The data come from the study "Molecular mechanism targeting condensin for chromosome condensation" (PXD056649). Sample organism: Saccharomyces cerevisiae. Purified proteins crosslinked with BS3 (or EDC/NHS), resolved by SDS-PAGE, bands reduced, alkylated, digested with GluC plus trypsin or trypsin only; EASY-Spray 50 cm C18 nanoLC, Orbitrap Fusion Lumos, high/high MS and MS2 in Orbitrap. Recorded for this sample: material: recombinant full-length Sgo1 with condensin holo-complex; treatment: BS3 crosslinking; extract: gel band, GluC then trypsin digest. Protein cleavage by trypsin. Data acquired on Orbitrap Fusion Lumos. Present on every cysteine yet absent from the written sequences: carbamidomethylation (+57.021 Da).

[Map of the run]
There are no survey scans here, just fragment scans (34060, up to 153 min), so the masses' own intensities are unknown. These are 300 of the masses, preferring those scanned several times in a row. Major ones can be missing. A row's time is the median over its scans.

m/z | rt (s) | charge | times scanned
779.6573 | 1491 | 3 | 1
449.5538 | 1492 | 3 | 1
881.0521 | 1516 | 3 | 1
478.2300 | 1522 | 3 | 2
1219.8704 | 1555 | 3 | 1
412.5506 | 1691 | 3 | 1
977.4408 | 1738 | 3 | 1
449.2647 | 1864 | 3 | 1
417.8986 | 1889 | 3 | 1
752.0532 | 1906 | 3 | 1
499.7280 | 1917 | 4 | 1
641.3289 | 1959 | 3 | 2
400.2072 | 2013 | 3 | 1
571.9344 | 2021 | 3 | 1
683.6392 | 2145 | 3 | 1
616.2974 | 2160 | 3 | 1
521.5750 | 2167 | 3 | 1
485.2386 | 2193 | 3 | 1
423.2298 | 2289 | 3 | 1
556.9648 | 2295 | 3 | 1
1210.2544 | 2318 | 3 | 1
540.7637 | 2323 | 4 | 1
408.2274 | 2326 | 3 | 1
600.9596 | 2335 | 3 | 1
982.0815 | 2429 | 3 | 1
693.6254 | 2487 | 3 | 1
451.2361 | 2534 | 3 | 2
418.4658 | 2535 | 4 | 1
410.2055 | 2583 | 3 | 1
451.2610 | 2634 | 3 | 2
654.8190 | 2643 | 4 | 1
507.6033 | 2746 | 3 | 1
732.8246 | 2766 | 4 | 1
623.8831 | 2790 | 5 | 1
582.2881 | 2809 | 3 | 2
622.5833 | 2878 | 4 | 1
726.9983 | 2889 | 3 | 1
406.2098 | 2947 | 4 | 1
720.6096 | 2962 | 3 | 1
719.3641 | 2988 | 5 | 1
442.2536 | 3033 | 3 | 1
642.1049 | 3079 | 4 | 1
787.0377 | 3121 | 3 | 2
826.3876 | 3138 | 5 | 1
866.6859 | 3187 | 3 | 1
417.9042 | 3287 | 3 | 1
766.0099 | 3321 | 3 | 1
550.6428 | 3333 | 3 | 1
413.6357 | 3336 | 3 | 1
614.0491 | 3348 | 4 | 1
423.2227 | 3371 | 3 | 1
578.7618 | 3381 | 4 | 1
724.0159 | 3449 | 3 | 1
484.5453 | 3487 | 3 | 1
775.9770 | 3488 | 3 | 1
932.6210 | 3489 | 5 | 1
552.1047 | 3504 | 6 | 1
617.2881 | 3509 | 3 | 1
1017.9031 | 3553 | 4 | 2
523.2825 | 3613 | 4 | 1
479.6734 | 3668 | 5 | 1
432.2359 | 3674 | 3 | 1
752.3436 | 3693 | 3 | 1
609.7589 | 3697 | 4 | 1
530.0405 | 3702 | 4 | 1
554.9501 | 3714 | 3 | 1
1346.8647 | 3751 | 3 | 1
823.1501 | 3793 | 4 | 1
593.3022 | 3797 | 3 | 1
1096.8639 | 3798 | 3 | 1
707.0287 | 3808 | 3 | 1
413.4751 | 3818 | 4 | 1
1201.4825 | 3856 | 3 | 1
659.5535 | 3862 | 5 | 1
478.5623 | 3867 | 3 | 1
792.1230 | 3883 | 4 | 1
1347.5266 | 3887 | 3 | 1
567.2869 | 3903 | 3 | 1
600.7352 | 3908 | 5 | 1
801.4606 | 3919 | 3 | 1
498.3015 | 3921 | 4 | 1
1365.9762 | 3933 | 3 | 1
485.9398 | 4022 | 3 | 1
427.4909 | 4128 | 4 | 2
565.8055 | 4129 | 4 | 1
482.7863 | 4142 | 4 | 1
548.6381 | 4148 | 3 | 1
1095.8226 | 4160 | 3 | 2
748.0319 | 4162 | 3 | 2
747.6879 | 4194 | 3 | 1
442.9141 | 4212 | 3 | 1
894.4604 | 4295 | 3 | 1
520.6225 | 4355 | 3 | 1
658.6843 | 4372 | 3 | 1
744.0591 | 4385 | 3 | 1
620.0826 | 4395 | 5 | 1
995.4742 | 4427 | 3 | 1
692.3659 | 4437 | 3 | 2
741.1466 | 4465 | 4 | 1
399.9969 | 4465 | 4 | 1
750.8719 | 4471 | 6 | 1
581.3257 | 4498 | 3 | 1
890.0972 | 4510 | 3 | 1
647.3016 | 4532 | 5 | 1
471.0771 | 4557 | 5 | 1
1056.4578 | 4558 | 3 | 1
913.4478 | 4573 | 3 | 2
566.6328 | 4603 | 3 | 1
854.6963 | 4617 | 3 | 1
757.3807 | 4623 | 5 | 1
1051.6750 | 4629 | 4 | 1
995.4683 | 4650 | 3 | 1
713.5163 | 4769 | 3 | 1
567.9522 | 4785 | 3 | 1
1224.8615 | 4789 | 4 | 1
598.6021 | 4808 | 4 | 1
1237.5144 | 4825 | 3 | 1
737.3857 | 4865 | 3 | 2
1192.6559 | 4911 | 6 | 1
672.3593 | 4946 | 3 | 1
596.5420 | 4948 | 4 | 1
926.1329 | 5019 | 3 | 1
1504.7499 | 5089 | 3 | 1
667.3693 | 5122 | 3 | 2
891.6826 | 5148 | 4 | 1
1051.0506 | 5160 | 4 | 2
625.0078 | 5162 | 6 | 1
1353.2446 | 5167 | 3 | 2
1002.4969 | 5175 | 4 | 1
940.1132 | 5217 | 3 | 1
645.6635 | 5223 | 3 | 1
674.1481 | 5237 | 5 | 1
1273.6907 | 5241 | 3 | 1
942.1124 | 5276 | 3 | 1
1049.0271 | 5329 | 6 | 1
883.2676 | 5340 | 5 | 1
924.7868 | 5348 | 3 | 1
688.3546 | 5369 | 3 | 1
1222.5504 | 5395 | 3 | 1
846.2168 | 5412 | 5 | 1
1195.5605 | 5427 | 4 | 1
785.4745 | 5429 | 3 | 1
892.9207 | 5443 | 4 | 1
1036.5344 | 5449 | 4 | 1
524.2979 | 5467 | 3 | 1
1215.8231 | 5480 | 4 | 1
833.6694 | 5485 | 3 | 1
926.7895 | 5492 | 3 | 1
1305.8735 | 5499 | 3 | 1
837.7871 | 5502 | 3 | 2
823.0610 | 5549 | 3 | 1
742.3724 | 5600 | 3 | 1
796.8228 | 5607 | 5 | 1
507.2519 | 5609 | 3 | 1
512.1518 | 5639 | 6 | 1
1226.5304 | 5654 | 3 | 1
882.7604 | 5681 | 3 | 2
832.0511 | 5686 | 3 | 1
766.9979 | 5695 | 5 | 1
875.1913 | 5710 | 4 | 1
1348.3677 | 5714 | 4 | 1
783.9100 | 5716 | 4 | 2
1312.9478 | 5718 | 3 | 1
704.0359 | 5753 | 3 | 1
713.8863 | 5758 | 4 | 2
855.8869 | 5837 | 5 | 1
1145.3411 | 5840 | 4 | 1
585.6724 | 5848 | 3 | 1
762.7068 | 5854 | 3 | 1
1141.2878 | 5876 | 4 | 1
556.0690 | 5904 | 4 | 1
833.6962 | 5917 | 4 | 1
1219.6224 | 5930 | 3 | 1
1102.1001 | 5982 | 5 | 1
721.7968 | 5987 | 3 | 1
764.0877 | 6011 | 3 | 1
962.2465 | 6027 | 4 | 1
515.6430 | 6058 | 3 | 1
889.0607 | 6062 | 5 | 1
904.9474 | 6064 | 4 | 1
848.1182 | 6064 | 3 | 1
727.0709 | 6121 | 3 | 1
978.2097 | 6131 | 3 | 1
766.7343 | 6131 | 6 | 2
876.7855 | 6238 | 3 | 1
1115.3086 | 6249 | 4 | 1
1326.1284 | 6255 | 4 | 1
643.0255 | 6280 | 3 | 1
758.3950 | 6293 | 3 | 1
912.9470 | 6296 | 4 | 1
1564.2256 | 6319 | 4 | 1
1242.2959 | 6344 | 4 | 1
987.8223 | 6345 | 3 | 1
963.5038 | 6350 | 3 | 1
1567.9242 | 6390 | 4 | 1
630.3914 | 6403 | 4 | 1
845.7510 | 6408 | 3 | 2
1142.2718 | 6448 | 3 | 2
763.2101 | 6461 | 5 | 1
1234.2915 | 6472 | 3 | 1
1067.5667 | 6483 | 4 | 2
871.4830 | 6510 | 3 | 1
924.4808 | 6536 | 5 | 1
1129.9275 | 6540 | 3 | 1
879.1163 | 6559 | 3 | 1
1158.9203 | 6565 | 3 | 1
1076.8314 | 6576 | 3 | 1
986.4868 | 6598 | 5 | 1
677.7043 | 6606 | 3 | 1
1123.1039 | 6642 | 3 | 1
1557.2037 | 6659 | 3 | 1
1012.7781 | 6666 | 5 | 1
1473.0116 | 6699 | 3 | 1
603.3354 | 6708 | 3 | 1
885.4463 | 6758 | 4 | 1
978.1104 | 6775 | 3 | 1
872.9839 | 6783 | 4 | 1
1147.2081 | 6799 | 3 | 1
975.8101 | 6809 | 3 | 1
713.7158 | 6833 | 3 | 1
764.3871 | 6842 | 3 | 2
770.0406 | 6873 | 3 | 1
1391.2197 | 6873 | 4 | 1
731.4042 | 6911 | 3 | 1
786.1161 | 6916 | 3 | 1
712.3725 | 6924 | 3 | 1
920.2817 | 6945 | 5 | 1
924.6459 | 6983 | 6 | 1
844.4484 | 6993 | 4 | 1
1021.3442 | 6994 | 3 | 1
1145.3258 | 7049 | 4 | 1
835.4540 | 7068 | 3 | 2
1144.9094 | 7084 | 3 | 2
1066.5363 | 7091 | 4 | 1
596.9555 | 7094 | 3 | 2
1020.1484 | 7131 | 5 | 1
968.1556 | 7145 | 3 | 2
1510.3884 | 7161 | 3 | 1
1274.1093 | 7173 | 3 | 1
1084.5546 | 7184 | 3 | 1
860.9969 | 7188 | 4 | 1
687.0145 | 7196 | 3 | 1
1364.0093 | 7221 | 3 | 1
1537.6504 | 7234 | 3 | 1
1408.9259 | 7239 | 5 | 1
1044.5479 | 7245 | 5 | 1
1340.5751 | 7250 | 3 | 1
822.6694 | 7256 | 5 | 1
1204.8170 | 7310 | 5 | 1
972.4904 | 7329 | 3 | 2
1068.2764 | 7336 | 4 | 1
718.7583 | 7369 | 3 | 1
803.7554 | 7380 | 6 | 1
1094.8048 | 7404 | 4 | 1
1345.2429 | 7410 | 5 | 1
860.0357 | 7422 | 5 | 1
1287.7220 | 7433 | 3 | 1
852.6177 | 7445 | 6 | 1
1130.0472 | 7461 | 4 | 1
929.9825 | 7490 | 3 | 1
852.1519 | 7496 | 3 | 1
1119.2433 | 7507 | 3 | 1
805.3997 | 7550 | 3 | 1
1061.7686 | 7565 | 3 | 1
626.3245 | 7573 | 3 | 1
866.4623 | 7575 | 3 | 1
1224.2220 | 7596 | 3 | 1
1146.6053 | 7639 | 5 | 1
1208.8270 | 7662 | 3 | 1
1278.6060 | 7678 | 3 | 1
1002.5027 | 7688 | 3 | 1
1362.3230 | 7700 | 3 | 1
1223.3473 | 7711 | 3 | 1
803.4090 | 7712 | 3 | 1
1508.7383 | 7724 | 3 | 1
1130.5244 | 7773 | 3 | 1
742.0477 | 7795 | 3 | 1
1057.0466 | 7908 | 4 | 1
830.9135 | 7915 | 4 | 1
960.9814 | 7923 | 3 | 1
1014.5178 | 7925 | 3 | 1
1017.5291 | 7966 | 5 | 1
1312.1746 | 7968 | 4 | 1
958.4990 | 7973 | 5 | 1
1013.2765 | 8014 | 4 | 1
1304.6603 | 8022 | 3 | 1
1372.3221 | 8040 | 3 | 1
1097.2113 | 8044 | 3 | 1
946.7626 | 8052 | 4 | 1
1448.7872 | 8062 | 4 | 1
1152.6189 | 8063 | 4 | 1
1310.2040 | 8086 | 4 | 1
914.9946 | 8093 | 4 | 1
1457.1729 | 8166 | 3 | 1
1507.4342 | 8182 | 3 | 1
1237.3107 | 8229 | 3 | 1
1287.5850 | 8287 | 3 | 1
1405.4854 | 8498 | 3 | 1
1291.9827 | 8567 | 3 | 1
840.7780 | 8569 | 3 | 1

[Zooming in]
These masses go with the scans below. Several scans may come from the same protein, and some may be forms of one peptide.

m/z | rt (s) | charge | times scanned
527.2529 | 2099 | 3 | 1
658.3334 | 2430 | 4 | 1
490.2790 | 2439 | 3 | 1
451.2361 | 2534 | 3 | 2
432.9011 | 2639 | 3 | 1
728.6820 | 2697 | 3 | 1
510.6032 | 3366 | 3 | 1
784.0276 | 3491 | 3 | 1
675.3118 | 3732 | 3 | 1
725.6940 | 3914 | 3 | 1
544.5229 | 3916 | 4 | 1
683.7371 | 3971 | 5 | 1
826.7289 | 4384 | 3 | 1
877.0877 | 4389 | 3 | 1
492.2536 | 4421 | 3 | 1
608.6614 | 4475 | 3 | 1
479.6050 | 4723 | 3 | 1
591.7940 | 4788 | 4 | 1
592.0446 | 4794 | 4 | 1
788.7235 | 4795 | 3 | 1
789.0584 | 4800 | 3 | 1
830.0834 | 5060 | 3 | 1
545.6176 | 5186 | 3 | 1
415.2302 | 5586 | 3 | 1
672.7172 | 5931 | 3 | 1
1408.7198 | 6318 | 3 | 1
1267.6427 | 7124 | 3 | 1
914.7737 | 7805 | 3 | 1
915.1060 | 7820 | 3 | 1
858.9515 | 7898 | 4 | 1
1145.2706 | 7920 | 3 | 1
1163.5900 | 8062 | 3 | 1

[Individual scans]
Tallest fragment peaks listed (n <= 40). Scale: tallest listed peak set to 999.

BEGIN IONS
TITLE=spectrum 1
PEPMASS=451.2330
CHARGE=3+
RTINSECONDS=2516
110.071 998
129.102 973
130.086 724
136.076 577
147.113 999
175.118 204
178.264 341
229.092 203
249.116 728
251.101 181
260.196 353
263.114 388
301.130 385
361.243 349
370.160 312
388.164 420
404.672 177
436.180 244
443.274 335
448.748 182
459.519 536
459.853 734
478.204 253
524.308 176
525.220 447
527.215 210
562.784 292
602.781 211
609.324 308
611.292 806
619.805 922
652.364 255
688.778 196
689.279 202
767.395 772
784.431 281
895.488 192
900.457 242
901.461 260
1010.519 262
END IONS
Annotation: y1 = 147.113 | y2 = 260.196 | y3 = 361.243 | y4 = 524.308 | y5 = 652.364 | y6 = 767.395 | y7 = 895.488 | y8 = 1010.519 | y9²⁺ = 562.784 | y10²⁺ = 619.805 | y1-H2O = 129.102 | y1-NH3 = 130.086 | y10-NH3²⁺ = 611.292 | NN internal = 229.092 | imm(Y) = 136.076
Candidate: INNDKDQYTIK
Estimated probability: 0.99

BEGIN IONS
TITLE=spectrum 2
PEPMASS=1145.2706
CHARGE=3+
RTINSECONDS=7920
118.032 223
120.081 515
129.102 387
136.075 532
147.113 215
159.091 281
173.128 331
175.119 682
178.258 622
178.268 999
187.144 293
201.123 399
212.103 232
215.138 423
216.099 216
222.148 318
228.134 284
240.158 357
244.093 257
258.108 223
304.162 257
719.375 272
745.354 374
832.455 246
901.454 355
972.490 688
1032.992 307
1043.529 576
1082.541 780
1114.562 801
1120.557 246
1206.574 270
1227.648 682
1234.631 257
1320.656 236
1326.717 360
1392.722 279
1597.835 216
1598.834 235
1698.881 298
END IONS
Annotation: y1 = 175.119 | y7 = 901.454 | y8 = 972.490 | y9 = 1043.529 | y10 = 1114.562 | y11 = 1227.648 | y12 = 1326.717 | y15 = 1597.835 | y16 = 1698.881 | b6 = 719.375 | b7 = 832.455 | IS-CO internal = 173.128 | TI-CO internal = 187.144 | IS internal = 201.123 | TI internal = 215.138 | TN internal = 216.099 | imm(F) = 120.081 | imm(Y) = 136.075 | y15 iso1 = 1598.834
Candidate: FTNKDIICQIISSTITGDVVLAAAYSHELPR picked at isotope +1
Estimated probability: 0.90

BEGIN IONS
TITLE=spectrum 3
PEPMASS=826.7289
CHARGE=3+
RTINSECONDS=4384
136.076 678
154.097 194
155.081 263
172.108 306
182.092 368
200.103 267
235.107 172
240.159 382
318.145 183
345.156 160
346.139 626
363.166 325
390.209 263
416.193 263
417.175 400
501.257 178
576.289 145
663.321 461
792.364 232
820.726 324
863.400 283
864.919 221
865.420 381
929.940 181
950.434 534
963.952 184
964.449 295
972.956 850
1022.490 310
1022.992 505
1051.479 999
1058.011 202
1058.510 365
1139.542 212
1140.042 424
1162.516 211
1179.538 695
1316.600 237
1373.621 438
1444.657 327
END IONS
Annotation: y4 = 390.209 | y5 = 576.289 | y6 = 663.321 | y7 = 792.364 | y8 = 863.400 | y9 = 950.434 | y10 = 1051.479 | y11 = 1179.538 | y12 = 1316.600 | y13 = 1373.621 | y14 = 1444.657 | y11-NH3 = 1162.516 | precursor-H2O³⁺ = 820.726 | AY internal = 235.107 | WGT internal = 345.156 | imm(Y) = 136.076
Candidate: RQ(deam)AYAVSEKAGHQTSAESWGTGR
Estimated probability: 0.85

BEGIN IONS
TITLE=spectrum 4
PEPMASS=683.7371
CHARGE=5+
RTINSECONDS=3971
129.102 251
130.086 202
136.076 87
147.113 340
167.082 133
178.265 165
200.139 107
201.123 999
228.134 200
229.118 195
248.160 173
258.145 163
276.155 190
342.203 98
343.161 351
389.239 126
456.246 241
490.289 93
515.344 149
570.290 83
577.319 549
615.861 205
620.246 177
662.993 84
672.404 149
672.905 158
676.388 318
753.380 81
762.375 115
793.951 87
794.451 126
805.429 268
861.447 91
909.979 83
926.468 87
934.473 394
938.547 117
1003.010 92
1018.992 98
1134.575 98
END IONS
Annotation: no assignments
Candidate: unassigned

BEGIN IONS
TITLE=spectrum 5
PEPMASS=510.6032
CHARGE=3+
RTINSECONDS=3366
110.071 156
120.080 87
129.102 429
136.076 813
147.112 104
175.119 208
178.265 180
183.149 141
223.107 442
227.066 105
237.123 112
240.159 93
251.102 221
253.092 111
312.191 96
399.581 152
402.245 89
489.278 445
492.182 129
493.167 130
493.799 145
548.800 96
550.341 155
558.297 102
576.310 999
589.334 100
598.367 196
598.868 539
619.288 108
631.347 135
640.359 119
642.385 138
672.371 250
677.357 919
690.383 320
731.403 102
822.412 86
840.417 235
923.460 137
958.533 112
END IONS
Annotation: y1 = 175.119 | y3 = 402.245 | y4 = 489.278 | y5 = 576.310 | y6 = 677.357 | y7 = 840.417 | y11²⁺ = 640.359 | b2 = 251.102 | b5 = 589.334 | b6 = 690.383 | y5-H2O = 558.297 | y7-H2O = 822.412 | y8-H2O = 923.460 | y11-H2O²⁺ = 631.347 | b6-H2O = 672.371 | a2 = 223.107 | PIT internal = 312.191 | imm(Y) = 136.076
Candidate: SYKPITYTSSNLR
Estimated probability: 0.99

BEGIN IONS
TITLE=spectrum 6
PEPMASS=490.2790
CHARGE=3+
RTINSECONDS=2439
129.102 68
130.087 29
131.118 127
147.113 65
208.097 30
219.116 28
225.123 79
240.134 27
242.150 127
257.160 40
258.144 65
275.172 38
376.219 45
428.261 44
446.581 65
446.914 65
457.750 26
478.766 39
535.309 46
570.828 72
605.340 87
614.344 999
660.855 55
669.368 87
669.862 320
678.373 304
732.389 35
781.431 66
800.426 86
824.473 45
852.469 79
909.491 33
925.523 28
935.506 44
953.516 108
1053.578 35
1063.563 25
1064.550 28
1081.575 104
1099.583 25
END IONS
Annotation: y1 = 147.113 | y2 = 275.172 | y3 = 376.219 | y8 = 800.426 | y9²⁺ = 478.766 | y10²⁺ = 535.309 | y11²⁺ = 570.828 | y12²⁺ = 614.344 | y13²⁺ = 678.373 | b2 = 242.150 | y1-H2O = 129.102 | y1-NH3 = 130.087 | y2-H2O = 257.160 | y2-NH3 = 258.144 | y12-H2O²⁺ = 605.340 | y13-H2O²⁺ = 669.368 | y13-NH3²⁺ = 669.862 | b2-NH3 = 225.123 | SAIR internal = 428.261
Candidate: IQSAIRPAGQATQK
Estimated probability: 0.99

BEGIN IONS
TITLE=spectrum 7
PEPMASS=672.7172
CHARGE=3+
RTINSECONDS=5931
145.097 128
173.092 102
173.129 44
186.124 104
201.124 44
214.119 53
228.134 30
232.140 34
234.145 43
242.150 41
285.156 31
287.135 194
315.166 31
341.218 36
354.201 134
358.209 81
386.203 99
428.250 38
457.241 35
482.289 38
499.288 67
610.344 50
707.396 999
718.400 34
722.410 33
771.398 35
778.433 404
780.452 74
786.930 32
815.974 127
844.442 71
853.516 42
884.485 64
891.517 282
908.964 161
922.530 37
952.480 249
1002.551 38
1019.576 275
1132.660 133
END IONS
Annotation: y2 = 232.140 | y6 = 610.344 | y7 = 707.396 | y7²⁺ = 354.201 | y8 = 778.433 | y9 = 891.517 | y10 = 1019.576 | y11 = 1132.660 | y15²⁺ = 780.452 | y16²⁺ = 815.974 | y18²⁺ = 922.530 | b2 = 173.092 | b3 = 287.135 | b4 = 386.203 | b5 = 457.241 | b8 = 771.398 | b9 = 884.485 | y10-NH3 = 1002.551 | a2 = 145.097 | a4 = 358.209 | SL-CO internal = 173.129 | NV-CO internal = 186.124 | SL internal = 201.124 | NV internal = 214.119 | LN internal = 228.134 | LQ internal = 242.150 | ANV internal = 285.156 | SLN internal = 315.166 | LNL internal = 341.218 | SLNL internal = 428.250
Candidate: TANVASLNLLQLAPGAHLGR
Estimated probability: 0.99

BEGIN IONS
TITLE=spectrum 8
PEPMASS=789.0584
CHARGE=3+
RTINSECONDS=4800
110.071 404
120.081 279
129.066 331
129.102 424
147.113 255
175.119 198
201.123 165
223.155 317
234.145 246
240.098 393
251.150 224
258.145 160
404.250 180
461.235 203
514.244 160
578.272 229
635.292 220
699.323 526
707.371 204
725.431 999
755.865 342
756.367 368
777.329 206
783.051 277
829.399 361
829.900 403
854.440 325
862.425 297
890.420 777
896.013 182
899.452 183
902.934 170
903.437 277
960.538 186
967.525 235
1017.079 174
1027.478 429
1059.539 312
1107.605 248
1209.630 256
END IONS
Annotation: y1 = 147.113 | y4 = 461.235 | y6 = 707.371 | y7 = 854.440 | y8 = 967.525 | y10 = 1209.630 | b6 = 777.329 | b7 = 890.420 | b8 = 1027.478 | b8²⁺ = 514.244 | b9²⁺ = 578.272 | b10²⁺ = 635.292 | b11²⁺ = 699.323 | b12²⁺ = 755.865 | b13²⁺ = 829.399 | b14²⁺ = 902.934 | y1-H2O = 129.102 | y2-H2O = 258.145 | a7 = 862.425 | precursor-NH3³⁺ = 783.051 | IH-CO internal = 223.155 | IH internal = 251.150 | imm(H) = 110.071 | imm(F) = 120.081 | b12²⁺ iso1 = 756.367 | b13²⁺ iso1 = 829.900 | b14²⁺ iso1 = 903.437
Candidate: ERPCSFIHQNQLFFVNAEK picked at isotope +1
Estimated probability: 0.99

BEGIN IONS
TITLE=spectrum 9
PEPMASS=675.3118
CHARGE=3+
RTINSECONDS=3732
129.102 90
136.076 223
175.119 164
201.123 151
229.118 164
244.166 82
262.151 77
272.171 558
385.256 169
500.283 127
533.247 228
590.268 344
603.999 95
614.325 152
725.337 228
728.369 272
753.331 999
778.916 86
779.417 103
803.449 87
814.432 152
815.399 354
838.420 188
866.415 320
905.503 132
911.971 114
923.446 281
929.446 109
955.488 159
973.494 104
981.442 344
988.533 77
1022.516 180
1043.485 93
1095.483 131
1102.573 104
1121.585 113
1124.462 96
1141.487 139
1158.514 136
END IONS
Annotation: y1 = 175.119 | y2 = 272.171 | y3 = 385.256 | y4 = 500.283 | y5 = 614.325 | y6 = 728.369 | y7 = 815.399 | y8 = 929.446 | y9 = 1043.485 | y10 = 1158.514 | b4 = 533.247 | b5 = 590.268 | b6 = 753.331 | b7 = 866.415 | b8 = 981.442 | b9 = 1095.483 | y10-NH3 = 1141.487 | a6 = 725.337 | a7 = 838.420 | ID-CO internal = 201.123 | ID internal = 229.118 | imm(Y) = 136.076
Candidate: RFNDGYIDNNSNNDIPR
Estimated probability: 0.99

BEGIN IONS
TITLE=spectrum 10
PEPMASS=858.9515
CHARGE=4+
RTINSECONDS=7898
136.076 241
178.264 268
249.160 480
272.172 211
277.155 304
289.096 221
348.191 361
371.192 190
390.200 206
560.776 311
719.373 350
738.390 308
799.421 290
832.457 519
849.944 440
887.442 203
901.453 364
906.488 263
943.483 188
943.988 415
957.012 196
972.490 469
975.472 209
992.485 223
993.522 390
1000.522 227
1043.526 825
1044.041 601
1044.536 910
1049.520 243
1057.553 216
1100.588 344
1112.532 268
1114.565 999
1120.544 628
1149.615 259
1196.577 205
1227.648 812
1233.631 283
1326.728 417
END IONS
Annotation: y2 = 272.172 | y6 = 738.390 | y7 = 901.453 | y8 = 972.490 | y9 = 1043.526 | y10 = 1114.565 | y11 = 1227.648 | y12 = 1326.728 | y15²⁺ = 799.421 | y16²⁺ = 849.944 | y17²⁺ = 906.488 | y18²⁺ = 957.012 | y19²⁺ = 1000.522 | y20²⁺ = 1044.041 | y21²⁺ = 1100.588 | b6 = 719.373 | b7 = 832.457 | b8 = 992.485 | b9 = 1120.544 | b9²⁺ = 560.776 | b10 = 1233.631 | CQ internal = 289.096 | GDVV internal = 371.192 | imm(Y) = 136.076 | y20²⁺ iso1 = 1044.536
Candidate: FTNKDIICQIISSTITGDVVLAAAYSHELPR
Estimated probability: 0.99

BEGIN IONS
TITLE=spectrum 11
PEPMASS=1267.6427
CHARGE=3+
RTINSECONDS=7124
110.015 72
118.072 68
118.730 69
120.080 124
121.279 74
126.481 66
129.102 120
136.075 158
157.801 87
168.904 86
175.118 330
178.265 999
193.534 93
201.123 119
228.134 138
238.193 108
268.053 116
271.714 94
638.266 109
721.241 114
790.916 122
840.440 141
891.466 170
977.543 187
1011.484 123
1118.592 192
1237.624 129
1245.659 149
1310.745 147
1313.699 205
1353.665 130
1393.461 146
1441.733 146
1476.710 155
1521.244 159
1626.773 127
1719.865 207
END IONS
Annotation: no assignments
Candidate: unknown

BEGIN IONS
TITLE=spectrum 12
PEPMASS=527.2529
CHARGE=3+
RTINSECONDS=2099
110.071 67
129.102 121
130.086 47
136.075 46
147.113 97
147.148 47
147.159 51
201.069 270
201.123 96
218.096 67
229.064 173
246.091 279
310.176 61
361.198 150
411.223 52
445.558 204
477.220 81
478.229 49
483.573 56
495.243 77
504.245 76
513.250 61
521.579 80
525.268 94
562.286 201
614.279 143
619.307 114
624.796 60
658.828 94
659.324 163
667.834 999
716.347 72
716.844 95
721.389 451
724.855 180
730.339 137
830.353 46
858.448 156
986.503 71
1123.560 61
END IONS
Annotation: y1 = 147.113 | y2 = 310.176 | y3 = 411.223 | y4 = 525.268 | y6 = 721.389 | y6²⁺ = 361.198 | y7 = 858.448 | y8 = 986.503 | y9 = 1123.560 | y9²⁺ = 562.286 | y10²⁺ = 619.307 | y11²⁺ = 667.834 | y11³⁺ = 445.558 | y12²⁺ = 724.855 | y12³⁺ = 483.573 | b2 = 246.091 | y1-H2O = 129.102 | y1-NH3 = 130.086 | y11-H2O²⁺ = 658.828 | y11-NH3²⁺ = 659.324 | y12-NH3²⁺ = 716.347 | b2-NH3 = 229.064 | a2 = 218.096 | precursor-NH3³⁺ = 521.579 | PNHQ internal = 477.220 | VNTY internal = 478.229 | PNHQH internal = 614.279 | imm(H) = 110.071 | imm(Y) = 136.075 | y12-NH3²⁺ iso1 = 716.844
Candidate: MNPNHQHPVNTYK
Estimated probability: 0.99

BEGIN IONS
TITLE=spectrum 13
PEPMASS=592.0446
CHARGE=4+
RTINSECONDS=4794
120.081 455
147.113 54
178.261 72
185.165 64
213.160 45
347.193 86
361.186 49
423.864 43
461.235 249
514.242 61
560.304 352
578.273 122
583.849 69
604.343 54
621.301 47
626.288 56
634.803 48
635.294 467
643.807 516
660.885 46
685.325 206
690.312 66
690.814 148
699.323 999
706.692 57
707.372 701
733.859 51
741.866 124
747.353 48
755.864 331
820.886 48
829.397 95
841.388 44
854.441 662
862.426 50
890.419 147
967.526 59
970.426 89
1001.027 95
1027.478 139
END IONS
Annotation: y1 = 147.113 | y3 = 347.193 | y4 = 461.235 | y5 = 560.304 | y6 = 707.372 | y7 = 854.441 | y8 = 967.526 | b7 = 890.419 | b8 = 1027.478 | b8²⁺ = 514.242 | b9²⁺ = 578.273 | b10²⁺ = 635.294 | b10³⁺ = 423.864 | b11²⁺ = 699.323 | b12²⁺ = 755.864 | b13²⁺ = 829.397 | b10-H2O²⁺ = 626.288 | b11-H2O²⁺ = 690.312 | b11-NH3²⁺ = 690.814 | b12-NH3²⁺ = 747.353 | b13-NH3²⁺ = 820.886 | a7 = 862.426 | FVN internal = 361.186 | imm(F) = 120.081
Candidate: ERPCSFIHQNQLFFVNAEK picked at isotope +1
Estimated probability: 0.99

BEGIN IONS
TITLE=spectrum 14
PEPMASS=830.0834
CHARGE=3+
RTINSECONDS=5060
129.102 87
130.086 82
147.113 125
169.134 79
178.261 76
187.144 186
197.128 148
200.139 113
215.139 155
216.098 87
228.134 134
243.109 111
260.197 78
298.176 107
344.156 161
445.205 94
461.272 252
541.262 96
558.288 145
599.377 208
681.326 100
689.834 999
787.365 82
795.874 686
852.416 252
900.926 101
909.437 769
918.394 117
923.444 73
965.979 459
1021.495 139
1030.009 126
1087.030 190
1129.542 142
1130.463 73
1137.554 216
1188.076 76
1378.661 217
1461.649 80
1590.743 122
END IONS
Annotation: y1 = 147.113 | y2 = 260.197 | y4 = 461.272 | y8 = 923.444 | y12 = 1378.661 | y12²⁺ = 689.834 | y14 = 1590.743 | y14²⁺ = 795.874 | y15²⁺ = 852.416 | y16²⁺ = 909.437 | y17²⁺ = 965.979 | y18²⁺ = 1030.009 | y19²⁺ = 1087.030 | y20²⁺ = 1137.554 | y21²⁺ = 1188.076 | b2 = 215.139 | b5 = 558.288 | y1-H2O = 129.102 | y1-NH3 = 130.086 | y12-NH3²⁺ = 681.326 | y14-NH3²⁺ = 787.365 | y16-NH3²⁺ = 900.926 | y18-NH3²⁺ = 1021.495 | b2-H2O = 197.128 | b3-H2O = 298.176 | b5-NH3 = 541.262 | a2 = 187.144 | IN-CO internal = 200.139 | TN internal = 216.098 | IN internal = 228.134 | NQ internal = 243.109 | TNQ internal = 344.156 | TTNQ internal = 445.205
Candidate: ITTNQINLPDPSRDEAFDNSIK
Estimated probability: 0.99

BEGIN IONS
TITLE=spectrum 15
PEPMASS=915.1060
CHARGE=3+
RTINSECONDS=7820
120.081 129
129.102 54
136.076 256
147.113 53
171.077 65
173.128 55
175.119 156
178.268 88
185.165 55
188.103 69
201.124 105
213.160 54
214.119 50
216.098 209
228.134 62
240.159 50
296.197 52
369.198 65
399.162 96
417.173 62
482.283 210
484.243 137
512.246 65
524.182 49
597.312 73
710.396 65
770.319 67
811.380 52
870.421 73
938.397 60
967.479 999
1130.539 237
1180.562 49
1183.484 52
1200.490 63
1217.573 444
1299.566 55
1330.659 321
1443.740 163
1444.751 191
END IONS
Annotation: y1 = 175.119 | y3 = 369.198 | y4 = 482.283 | y5 = 597.312 | y6 = 710.396 | y7 = 870.421 | y8 = 967.479 | y8²⁺ = 484.243 | y9 = 1130.539 | y10 = 1217.573 | y11 = 1330.659 | y12 = 1443.740 | b2 = 216.098 | b4 = 417.173 | b10 = 1200.490 | b11 = 1299.566 | b4-H2O = 399.162 | b5-H2O = 512.246 | b8-NH3 = 938.397 | a2 = 188.103 | SL-CO internal = 173.128 | VI-CO internal = 185.165 | SL internal = 201.124 | VI internal = 213.160 | NV internal = 214.119 | DYMN internal = 524.182 | imm(F) = 120.081 | imm(Y) = 136.076 | y12 iso1 = 1444.751
Candidate: NTNSLFDYMNVILSYPCLDIGHR picked at isotope +1
Estimated probability: 0.99

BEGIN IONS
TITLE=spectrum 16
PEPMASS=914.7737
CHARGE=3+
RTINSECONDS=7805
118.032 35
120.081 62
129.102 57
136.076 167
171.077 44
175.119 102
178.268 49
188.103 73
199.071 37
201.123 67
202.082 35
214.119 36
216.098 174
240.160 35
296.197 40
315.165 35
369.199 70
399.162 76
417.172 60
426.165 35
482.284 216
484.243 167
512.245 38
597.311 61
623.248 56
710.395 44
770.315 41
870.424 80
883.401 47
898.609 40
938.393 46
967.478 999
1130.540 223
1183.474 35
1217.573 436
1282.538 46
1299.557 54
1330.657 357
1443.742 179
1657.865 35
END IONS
Annotation: y1 = 175.119 | y3 = 369.199 | y4 = 482.284 | y5 = 597.311 | y6 = 710.395 | y7 = 870.424 | y8 = 967.478 | y8²⁺ = 484.243 | y9 = 1130.540 | y10 = 1217.573 | y11 = 1330.657 | y12 = 1443.742 | b2 = 216.098 | b4 = 417.172 | b11 = 1299.557 | b2-NH3 = 199.071 | b4-H2O = 399.162 | b5-H2O = 512.245 | b8-NH3 = 938.393 | b10-NH3 = 1183.474 | b11-NH3 = 1282.538 | a2 = 188.103 | SL internal = 201.123 | NS internal = 202.082 | NV internal = 214.119 | NSL internal = 315.165 | FDY internal = 426.165 | imm(F) = 120.081 | imm(Y) = 136.076
Candidate: NTNSLFDYMNVILSYPCLDIGHR
Estimated probability: 0.99

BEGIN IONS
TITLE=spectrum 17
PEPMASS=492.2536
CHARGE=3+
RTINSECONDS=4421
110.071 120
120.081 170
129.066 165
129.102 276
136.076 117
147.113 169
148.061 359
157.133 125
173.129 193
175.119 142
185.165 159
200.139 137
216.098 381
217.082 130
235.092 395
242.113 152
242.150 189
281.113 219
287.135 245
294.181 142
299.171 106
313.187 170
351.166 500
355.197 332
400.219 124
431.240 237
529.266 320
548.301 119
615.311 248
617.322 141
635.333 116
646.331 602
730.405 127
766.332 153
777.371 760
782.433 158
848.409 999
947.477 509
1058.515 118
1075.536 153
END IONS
Annotation: y1 = 147.113 | y2 = 294.181 | y3 = 431.240 | y5 = 646.331 | y6 = 777.371 | y7 = 848.409 | y8 = 947.477 | y9 = 1075.536 | b2 = 216.098 | b3 = 287.135 | b4 = 400.219 | y1-H2O = 129.102 | y9-NH3 = 1058.515 | y9-H2O²⁺ = 529.266 | LQ internal = 242.150 | NAL internal = 299.171 | ALQ internal = 313.187 | imm(H) = 110.071 | imm(F) = 120.081
Candidate: TNALQVAMSQHFK
Estimated probability: 0.99

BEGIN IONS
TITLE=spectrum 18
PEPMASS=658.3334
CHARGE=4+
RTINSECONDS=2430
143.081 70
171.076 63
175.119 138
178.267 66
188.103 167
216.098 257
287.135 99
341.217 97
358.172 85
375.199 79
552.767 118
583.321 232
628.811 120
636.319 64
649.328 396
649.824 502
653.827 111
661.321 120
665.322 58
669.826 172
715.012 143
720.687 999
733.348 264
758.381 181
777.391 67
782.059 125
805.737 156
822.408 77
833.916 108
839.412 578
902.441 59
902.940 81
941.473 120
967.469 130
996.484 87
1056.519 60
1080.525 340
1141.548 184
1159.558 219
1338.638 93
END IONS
Annotation: y1 = 175.119 | y8 = 839.412 | y9 = 967.469 | y10²⁺ = 552.767 | y12 = 1338.638 | y12²⁺ = 669.826 | y15²⁺ = 833.916 | y16²⁺ = 902.441 | y18²⁺ = 996.484 | y20²⁺ = 1080.525 | y20³⁺ = 720.687 | y21³⁺ = 758.381 | y22³⁺ = 782.059 | y23³⁺ = 805.737 | b2 = 216.098 | b3 = 287.135 | b4 = 358.172 | a2 = 188.103 | precursor-H2O⁴⁺ = 653.827 | AA internal = 143.081 | y16²⁺ iso1 = 902.940
Candidate: NTAALPASTHNTIPHHQPQSGSHAR
Estimated probability: 0.90

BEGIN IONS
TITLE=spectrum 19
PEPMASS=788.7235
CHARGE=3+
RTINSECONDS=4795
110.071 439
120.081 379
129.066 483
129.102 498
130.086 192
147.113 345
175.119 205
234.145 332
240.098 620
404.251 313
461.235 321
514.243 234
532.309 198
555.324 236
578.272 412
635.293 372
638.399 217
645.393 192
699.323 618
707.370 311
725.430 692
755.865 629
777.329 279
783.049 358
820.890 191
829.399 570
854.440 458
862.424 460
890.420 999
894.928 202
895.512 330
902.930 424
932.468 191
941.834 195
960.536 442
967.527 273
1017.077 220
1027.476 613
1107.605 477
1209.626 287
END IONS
Annotation: y1 = 147.113 | y4 = 461.235 | y6 = 707.370 | y7 = 854.440 | y8 = 967.527 | y10 = 1209.626 | b6 = 777.329 | b7 = 890.420 | b8 = 1027.476 | b8²⁺ = 514.243 | b9²⁺ = 578.272 | b10²⁺ = 635.293 | b11²⁺ = 699.323 | b12²⁺ = 755.865 | b13²⁺ = 829.399 | b14²⁺ = 902.930 | y1-H2O = 129.102 | y1-NH3 = 130.086 | b13-NH3²⁺ = 820.890 | a7 = 862.424 | precursor-NH3³⁺ = 783.049 | imm(H) = 110.071 | imm(F) = 120.081
Candidate: ERPCSFIHQNQLFFVNAEK
Estimated probability: 0.99

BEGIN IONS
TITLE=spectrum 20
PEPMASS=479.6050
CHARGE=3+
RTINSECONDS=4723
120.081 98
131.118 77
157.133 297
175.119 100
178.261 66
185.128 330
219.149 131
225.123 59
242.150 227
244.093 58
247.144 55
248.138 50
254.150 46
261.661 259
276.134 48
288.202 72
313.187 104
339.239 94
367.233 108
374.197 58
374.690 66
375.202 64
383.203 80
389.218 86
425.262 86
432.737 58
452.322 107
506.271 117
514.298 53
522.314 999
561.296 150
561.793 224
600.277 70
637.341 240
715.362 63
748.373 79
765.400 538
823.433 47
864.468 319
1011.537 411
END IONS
Annotation: y1 = 175.119 | y2 = 288.202 | y3 = 425.262 | y4 = 522.314 | y4²⁺ = 261.661 | y5 = 637.341 | y6 = 765.400 | y6²⁺ = 383.203 | y7 = 864.468 | y7²⁺ = 432.737 | y8 = 1011.537 | y8²⁺ = 506.271 | b2 = 185.128 | y6-NH3 = 748.373 | y6-H2O²⁺ = 374.197 | y6-NH3²⁺ = 374.690 | y9-H2O²⁺ = 561.296 | y9-NH3²⁺ = 561.793 | a2 = 157.133 | FV-CO internal = 219.149 | LQ internal = 242.150 | QD internal = 244.093 | FV internal = 247.144 | QF-CO internal = 248.138 | QF internal = 276.134 | ALQ internal = 313.187 | QFV internal = 375.202 | LQF internal = 389.218 | imm(F) = 120.081
Candidate: IALQFVQDPHIR
Estimated probability: 0.99

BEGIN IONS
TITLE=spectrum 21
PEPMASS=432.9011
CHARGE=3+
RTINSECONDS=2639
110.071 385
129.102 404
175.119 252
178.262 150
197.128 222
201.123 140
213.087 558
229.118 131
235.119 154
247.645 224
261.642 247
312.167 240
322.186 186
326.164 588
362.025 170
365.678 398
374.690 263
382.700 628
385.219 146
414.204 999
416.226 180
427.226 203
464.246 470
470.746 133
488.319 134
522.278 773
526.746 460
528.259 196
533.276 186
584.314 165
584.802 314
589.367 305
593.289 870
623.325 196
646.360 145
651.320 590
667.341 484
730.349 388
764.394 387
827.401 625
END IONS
Annotation: y1 = 175.119 | y4 = 464.246 | y5 = 593.289 | y6 = 730.349 | y6²⁺ = 365.678 | y7 = 827.401 | y7²⁺ = 414.204 | y8²⁺ = 470.746 | y9²⁺ = 528.259 | y10²⁺ = 584.802 | precursor-NH3³⁺ = 427.226 | imm(H) = 110.071
Candidate: KLDLPHESTTR
Estimated probability: 0.99

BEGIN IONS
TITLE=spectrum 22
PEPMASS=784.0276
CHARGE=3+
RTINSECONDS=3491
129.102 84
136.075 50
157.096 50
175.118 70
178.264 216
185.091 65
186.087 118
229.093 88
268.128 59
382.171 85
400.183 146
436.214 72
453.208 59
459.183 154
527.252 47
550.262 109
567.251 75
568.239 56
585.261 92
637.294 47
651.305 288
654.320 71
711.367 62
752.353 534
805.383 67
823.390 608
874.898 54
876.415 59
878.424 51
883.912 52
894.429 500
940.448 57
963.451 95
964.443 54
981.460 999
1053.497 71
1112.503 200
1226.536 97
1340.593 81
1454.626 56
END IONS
Annotation: y1 = 175.118 | y4 = 436.214 | y5 = 550.262 | y6 = 651.305 | y7 = 752.353 | y8 = 823.390 | y9 = 894.429 | y10 = 981.460 | y11 = 1112.503 | y12 = 1226.536 | y13 = 1340.593 | y14 = 1454.626 | b2 = 186.087 | b6 = 585.261 | y8-H2O = 805.383 | y9-H2O = 876.415 | y10-H2O = 963.451 | y10-NH3 = 964.443 | y17-NH3²⁺ = 874.898 | b5-H2O = 453.208 | b6-H2O = 567.251 | b6-NH3 = 568.239 | PS-CO internal = 157.096 | PS internal = 185.091 | NN internal = 229.093 | NPST internal = 400.183 | PTLNNN internal = 654.320
Candidate: ANPSTNPTLNNNMSAATTNSSSR
Estimated probability: 0.99

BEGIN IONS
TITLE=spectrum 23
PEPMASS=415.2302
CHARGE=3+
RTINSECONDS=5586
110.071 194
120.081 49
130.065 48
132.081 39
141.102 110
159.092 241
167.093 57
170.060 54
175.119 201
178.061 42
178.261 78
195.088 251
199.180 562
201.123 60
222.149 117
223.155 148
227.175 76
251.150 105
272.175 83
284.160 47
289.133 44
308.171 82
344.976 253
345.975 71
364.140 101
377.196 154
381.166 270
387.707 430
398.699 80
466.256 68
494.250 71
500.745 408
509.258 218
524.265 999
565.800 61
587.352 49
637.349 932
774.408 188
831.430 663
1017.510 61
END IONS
Annotation: y1 = 175.119 | y3 = 377.196 | y4 = 524.265 | y5 = 637.349 | y6 = 774.408 | y6²⁺ = 387.707 | y7 = 831.430 | y8 = 1017.510 | y8²⁺ = 509.258 | y9²⁺ = 565.800 | b2 = 227.175 | y2-NH3 = 289.133 | y8-NH3²⁺ = 500.745 | a2 = 199.180 | GH-CO internal = 167.093 | GH internal = 195.088 | HI-CO internal = 223.155 | HI internal = 251.150 | GHI internal = 308.171 | WGH internal = 381.166 | LWGH internal = 494.250 | imm(H) = 110.071 | imm(F) = 120.081 | imm(W) = 159.092
Candidate: LLWGHIFAMR
Estimated probability: 0.99

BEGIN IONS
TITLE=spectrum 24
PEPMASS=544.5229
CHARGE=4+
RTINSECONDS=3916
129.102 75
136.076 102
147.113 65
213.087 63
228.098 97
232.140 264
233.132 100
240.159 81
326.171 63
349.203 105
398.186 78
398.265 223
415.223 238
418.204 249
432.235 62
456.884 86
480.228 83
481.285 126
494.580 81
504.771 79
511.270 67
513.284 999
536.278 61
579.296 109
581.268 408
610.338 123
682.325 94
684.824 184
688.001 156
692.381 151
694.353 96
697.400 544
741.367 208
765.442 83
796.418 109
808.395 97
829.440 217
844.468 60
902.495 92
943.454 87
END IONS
Annotation: y2 = 232.140 | y4 = 418.204 | y5 = 581.268 | y6 = 694.353 | y7 = 808.395 | y18³⁺ = 688.001 | b3 = 326.171 | b13²⁺ = 741.367 | b13³⁺ = 494.580 | imm(Y) = 136.076
Candidate: LPDILNHGQHNQNLYADGR
Estimated probability: 0.90

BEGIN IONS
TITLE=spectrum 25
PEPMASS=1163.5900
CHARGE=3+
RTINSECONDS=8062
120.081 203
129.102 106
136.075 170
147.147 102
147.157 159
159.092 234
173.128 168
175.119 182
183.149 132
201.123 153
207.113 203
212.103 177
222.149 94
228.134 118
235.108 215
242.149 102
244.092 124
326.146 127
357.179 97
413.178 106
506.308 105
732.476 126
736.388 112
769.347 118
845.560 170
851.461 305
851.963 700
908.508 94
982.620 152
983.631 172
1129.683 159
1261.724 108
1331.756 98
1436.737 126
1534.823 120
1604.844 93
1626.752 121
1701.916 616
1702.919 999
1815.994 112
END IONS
Annotation: y1 = 175.119 | y4 = 506.308 | y6 = 732.476 | y7 = 845.560 | y8 = 982.620 | y9 = 1129.683 | y11 = 1331.756 | y15 = 1701.916 | y15²⁺ = 851.461 | b2 = 235.108 | a2 = 207.113 | PNN internal = 326.146 | IQD internal = 357.179 | PNNS internal = 413.178 | imm(F) = 120.081 | imm(W) = 159.092 | y15²⁺ iso1 = 851.963 | y8 iso1 = 983.631 | y15 iso1 = 1702.919
Candidate: SFAPNNSIQDGLDQWIPASDAMFHLLLAFLR picked at isotope +1
Estimated probability: 0.90

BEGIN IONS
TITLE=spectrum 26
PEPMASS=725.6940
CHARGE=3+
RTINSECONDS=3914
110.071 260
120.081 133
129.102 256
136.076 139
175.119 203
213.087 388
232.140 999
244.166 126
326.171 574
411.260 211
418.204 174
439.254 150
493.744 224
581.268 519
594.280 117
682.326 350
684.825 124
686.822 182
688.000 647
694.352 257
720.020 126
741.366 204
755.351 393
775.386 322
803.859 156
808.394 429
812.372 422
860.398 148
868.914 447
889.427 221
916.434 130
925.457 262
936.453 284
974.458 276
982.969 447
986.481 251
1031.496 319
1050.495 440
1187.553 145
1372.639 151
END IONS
The same neutral mass as scan 24, at another charge and at about the same time. Recurring here: that scan's b3, b13²⁺, y2, y4, y5, y6, y7 and y18³⁺.
Annotation: y1 = 175.119 | y2 = 232.140 | y4 = 418.204 | y5 = 581.268 | y6 = 694.352 | y7 = 808.394 | y8 = 936.453 | y9 = 1050.495 | y10 = 1187.553 | y10²⁺ = 594.280 | y12 = 1372.639 | y12²⁺ = 686.822 | y13²⁺ = 755.351 | y14²⁺ = 812.372 | y15²⁺ = 868.914 | y16²⁺ = 925.457 | y17²⁺ = 982.969 | y18²⁺ = 1031.496 | y18³⁺ = 688.000 | b3 = 326.171 | b4 = 439.254 | b13²⁺ = 741.366 | y14-NH3²⁺ = 803.859 | y15-NH3²⁺ = 860.398 | y17-NH3²⁺ = 974.458 | a4 = 411.260 | precursor-NH3³⁺ = 720.020 | PD internal = 213.087 | imm(H) = 110.071 | imm(Y) = 136.076
Candidate: LPDILNHGQHNQNLYADGR
Estimated probability: 0.99

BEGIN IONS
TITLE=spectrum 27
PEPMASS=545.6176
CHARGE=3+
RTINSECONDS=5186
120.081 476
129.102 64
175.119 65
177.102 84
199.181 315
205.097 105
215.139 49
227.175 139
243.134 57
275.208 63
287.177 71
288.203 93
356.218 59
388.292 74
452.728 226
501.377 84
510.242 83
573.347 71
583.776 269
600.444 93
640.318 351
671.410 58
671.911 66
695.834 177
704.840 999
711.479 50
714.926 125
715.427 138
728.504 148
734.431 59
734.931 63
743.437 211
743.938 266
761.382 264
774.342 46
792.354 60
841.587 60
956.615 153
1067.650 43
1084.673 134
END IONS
Annotation: y1 = 175.119 | y4 = 573.347 | y4²⁺ = 287.177 | y7²⁺ = 452.728 | y8²⁺ = 510.242 | y9²⁺ = 583.776 | y10²⁺ = 640.318 | y11²⁺ = 704.840 | y12²⁺ = 761.382 | b2 = 227.175 | b3 = 356.218 | y11-H2O²⁺ = 695.834 | a2 = 199.181 | LE-CO internal = 215.139 | LE internal = 243.134 | imm(F) = 120.081
Candidate: LLELFDSEDIRER
Estimated probability: 0.99
Likely interfering peptide: FGSGSIQDIQVILKK, charge 3, m/z 544.98; its peaks: b2 = 205.097 | y2 = 275.208 | y3 = 388.292 | y4 = 501.377 | y5 = 600.444 | y6 = 728.504 | b8 = 792.354 | y7 = 841.587 | y8 = 956.615 | y9 = 1084.673

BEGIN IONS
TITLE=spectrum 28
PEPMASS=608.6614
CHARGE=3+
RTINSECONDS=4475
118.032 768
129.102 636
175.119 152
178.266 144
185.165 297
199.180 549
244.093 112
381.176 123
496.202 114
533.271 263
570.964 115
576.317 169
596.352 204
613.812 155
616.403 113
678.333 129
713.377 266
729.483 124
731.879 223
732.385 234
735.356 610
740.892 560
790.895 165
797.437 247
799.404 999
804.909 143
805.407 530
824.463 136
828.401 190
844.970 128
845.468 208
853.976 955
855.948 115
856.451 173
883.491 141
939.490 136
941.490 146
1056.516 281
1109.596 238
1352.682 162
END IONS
Annotation: no assignments
Candidate: unknown

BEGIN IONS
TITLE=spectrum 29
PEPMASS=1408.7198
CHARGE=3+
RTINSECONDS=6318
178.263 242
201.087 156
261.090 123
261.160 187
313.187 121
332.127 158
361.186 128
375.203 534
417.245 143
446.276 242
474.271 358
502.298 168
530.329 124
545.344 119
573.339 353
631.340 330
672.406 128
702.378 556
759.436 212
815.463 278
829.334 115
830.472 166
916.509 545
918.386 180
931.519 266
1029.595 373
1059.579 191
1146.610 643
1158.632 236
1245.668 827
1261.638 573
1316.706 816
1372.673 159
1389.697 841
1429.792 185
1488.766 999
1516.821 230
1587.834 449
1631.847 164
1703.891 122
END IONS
Annotation: no assignments
Candidate: none found

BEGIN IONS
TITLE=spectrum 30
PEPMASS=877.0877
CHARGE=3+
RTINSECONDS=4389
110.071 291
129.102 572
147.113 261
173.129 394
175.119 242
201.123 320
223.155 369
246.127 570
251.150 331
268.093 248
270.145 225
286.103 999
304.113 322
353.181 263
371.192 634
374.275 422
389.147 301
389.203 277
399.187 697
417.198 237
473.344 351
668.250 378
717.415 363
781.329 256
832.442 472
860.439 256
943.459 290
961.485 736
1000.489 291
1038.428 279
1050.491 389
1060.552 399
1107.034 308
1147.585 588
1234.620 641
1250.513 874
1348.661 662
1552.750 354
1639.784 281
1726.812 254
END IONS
Annotation: y1 = 147.113 | y3 = 374.275 | y4 = 473.344 | y6 = 717.415 | y7 = 832.442 | y8 = 961.485 | y9 = 1060.552 | y10 = 1147.585 | y11 = 1234.620 | y12 = 1348.661 | y14 = 1552.750 | y15 = 1639.784 | y16 = 1726.812 | y20²⁺ = 1050.491 | y21²⁺ = 1107.034 | b3 = 304.113 | b4 = 417.198 | y1-H2O = 129.102 | b3-H2O = 286.103 | b4-H2O = 399.187 | a4 = 389.203 | SI-CO internal = 173.129 | SI internal = 201.123
Candidate: ESSIITNGTSSGFNSSVEDEDVKVK
Estimated probability: 0.99

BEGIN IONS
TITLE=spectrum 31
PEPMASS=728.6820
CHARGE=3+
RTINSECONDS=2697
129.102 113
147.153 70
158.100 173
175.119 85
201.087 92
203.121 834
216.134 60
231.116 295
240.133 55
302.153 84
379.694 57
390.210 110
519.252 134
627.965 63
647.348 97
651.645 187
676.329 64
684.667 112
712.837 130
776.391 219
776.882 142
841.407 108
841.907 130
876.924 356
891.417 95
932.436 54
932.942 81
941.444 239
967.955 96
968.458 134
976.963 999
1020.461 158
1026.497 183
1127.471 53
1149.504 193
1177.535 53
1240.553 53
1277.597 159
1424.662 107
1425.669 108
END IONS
Annotation: no assignments
Candidate: no peptide assigned

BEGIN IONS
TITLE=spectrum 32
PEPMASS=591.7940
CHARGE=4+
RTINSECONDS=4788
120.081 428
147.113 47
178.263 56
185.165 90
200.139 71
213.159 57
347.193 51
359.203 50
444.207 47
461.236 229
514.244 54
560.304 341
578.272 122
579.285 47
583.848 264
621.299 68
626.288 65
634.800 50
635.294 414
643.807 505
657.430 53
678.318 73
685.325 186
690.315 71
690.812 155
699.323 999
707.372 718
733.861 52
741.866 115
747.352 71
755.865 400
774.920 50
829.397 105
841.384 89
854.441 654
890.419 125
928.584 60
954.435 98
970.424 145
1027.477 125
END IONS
The same neutral mass as scan 19, in a different charge state and at about the same time. Recurring here: scan 19's b10²⁺, b11²⁺, b12²⁺, b13²⁺, y1, y4, y6 and y7.
Annotation: y1 = 147.113 | y3 = 347.193 | y4 = 461.236 | y5 = 560.304 | y6 = 707.372 | y7 = 854.441 | b7 = 890.419 | b8 = 1027.477 | b8²⁺ = 514.244 | b9²⁺ = 578.272 | b10²⁺ = 635.294 | b11²⁺ = 699.323 | b12²⁺ = 755.865 | b13²⁺ = 829.397 | y4-NH3 = 444.207 | b10-H2O²⁺ = 626.288 | b11-H2O²⁺ = 690.315 | b11-NH3²⁺ = 690.812 | b12-NH3²⁺ = 747.352 | imm(F) = 120.081
Candidate: ERPCSFIHQNQLFFVNAEK
Estimated probability: 0.99

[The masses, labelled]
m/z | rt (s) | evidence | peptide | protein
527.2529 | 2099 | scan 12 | MNPNHQHPVNTYK | MSB1
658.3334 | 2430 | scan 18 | NTAALPASTHNTIPHHQPQSGSHAR | HAP1
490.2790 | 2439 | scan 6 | IQSAIRPAGQATQK | RPL4A (or a close relative)
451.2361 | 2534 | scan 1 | INNDKDQYTIK | RTS1
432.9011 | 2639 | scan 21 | KLDLPHESTTR | HAP1
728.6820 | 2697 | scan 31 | unlabelled | -
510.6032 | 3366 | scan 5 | SYKPITYTSSNLR | HAP1
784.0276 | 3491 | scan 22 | ANPSTNPTLNNNMSAATTNSSSR | HAP1
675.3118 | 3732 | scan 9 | RFNDGYIDNNSNNDIPR | HAP1
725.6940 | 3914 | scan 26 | LPDILNHGQHNQNLYADGR | HAP1
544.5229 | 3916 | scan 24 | LPDILNHGQHNQNLYADGR | HAP1
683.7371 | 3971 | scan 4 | unlabelled | -
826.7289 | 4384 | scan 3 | RQ(deam)AYAVSEKAGHQTSAESWGTGR | RPL4A (or a close relative)
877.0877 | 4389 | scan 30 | ESSIITNGTSSGFNSSVEDEDVKVK | HAP1
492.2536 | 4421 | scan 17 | TNALQVAMSQHFK | COP1
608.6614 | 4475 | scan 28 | unlabelled | -
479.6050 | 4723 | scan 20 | IALQFVQDPHIR | COP1
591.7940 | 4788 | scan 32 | ERPCSFIHQNQLFFVNAEK | COP1
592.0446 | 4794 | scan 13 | ERPCSFIHQNQLFFVNAEK picked at isotope +1 | COP1
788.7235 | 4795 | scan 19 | ERPCSFIHQNQLFFVNAEK | COP1
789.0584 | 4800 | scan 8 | ERPCSFIHQNQLFFVNAEK picked at isotope +1 | COP1
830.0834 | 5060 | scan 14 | ITTNQINLPDPSRDEAFDNSIK | HAP1
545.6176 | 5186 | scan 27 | LLELFDSEDIRER | RTS1
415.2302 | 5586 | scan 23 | LLWGHIFAMR | HAP1
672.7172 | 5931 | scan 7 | TANVASLNLLQLAPGAHLGR | RPL4A (or a close relative)
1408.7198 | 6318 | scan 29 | unlabelled | -
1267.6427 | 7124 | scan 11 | unlabelled | -
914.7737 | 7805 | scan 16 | NTNSLFDYMNVILSYPCLDIGHR | HAP1
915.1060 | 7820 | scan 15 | NTNSLFDYMNVILSYPCLDIGHR picked at isotope +1 | HAP1
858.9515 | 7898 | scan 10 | FTNKDIICQIISSTITGDVVLAAAYSHELPR | RPL5
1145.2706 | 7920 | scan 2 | FTNKDIICQIISSTITGDVVLAAAYSHELPR picked at isotope +1 | RPL5
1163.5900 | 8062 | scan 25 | SFAPNNSIQDGLDQWIPASDAMFHLLLAFLR picked at isotope +1 | MSB1

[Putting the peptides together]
- Scans 1 and 27: 2 peptides of Serine/threonine-protein phosphatase 2A 56 kDa regulatory subunit delta isoform (RTS1, P38903). These scans cover residues 416-428 and 717-727 of its 757 residues.
- Scans 3, 6 and 7: 3 peptides of Large ribosomal subunit protein uL4A (RPL4A, P10664). These scans cover residues 47-69, 227-246 and 295-308 of its 362 residues. Each could also come from a close relative.
- Scans 5, 9, 14, 15, 16, 18, 21, 22, 23, 24, 26 and 30: 10 peptides of Heme-responsive zinc finger transcription factor HAP1 (HAP1, P0CE41). These scans cover residues 251-260, 425-449, 726-748, 915-933, 943-953, 1019-1041, 1063-1087, 1237-1249, 1263-1279 and 1331-1352 of its 1502 residues.
- Scans 8, 13, 17, 19, 20 and 32: 3 peptides of Coatomer subunit alpha (COP1, P53622). These scans cover residues 326-344, 641-652 and 1083-1095 of its 1201 residues.
- Scans 12 and 25: 2 peptides of Morphogenesis-related protein MSB1 (MSB1, P21339). These scans cover residues 251-281 and 967-979 of its 1137 residues.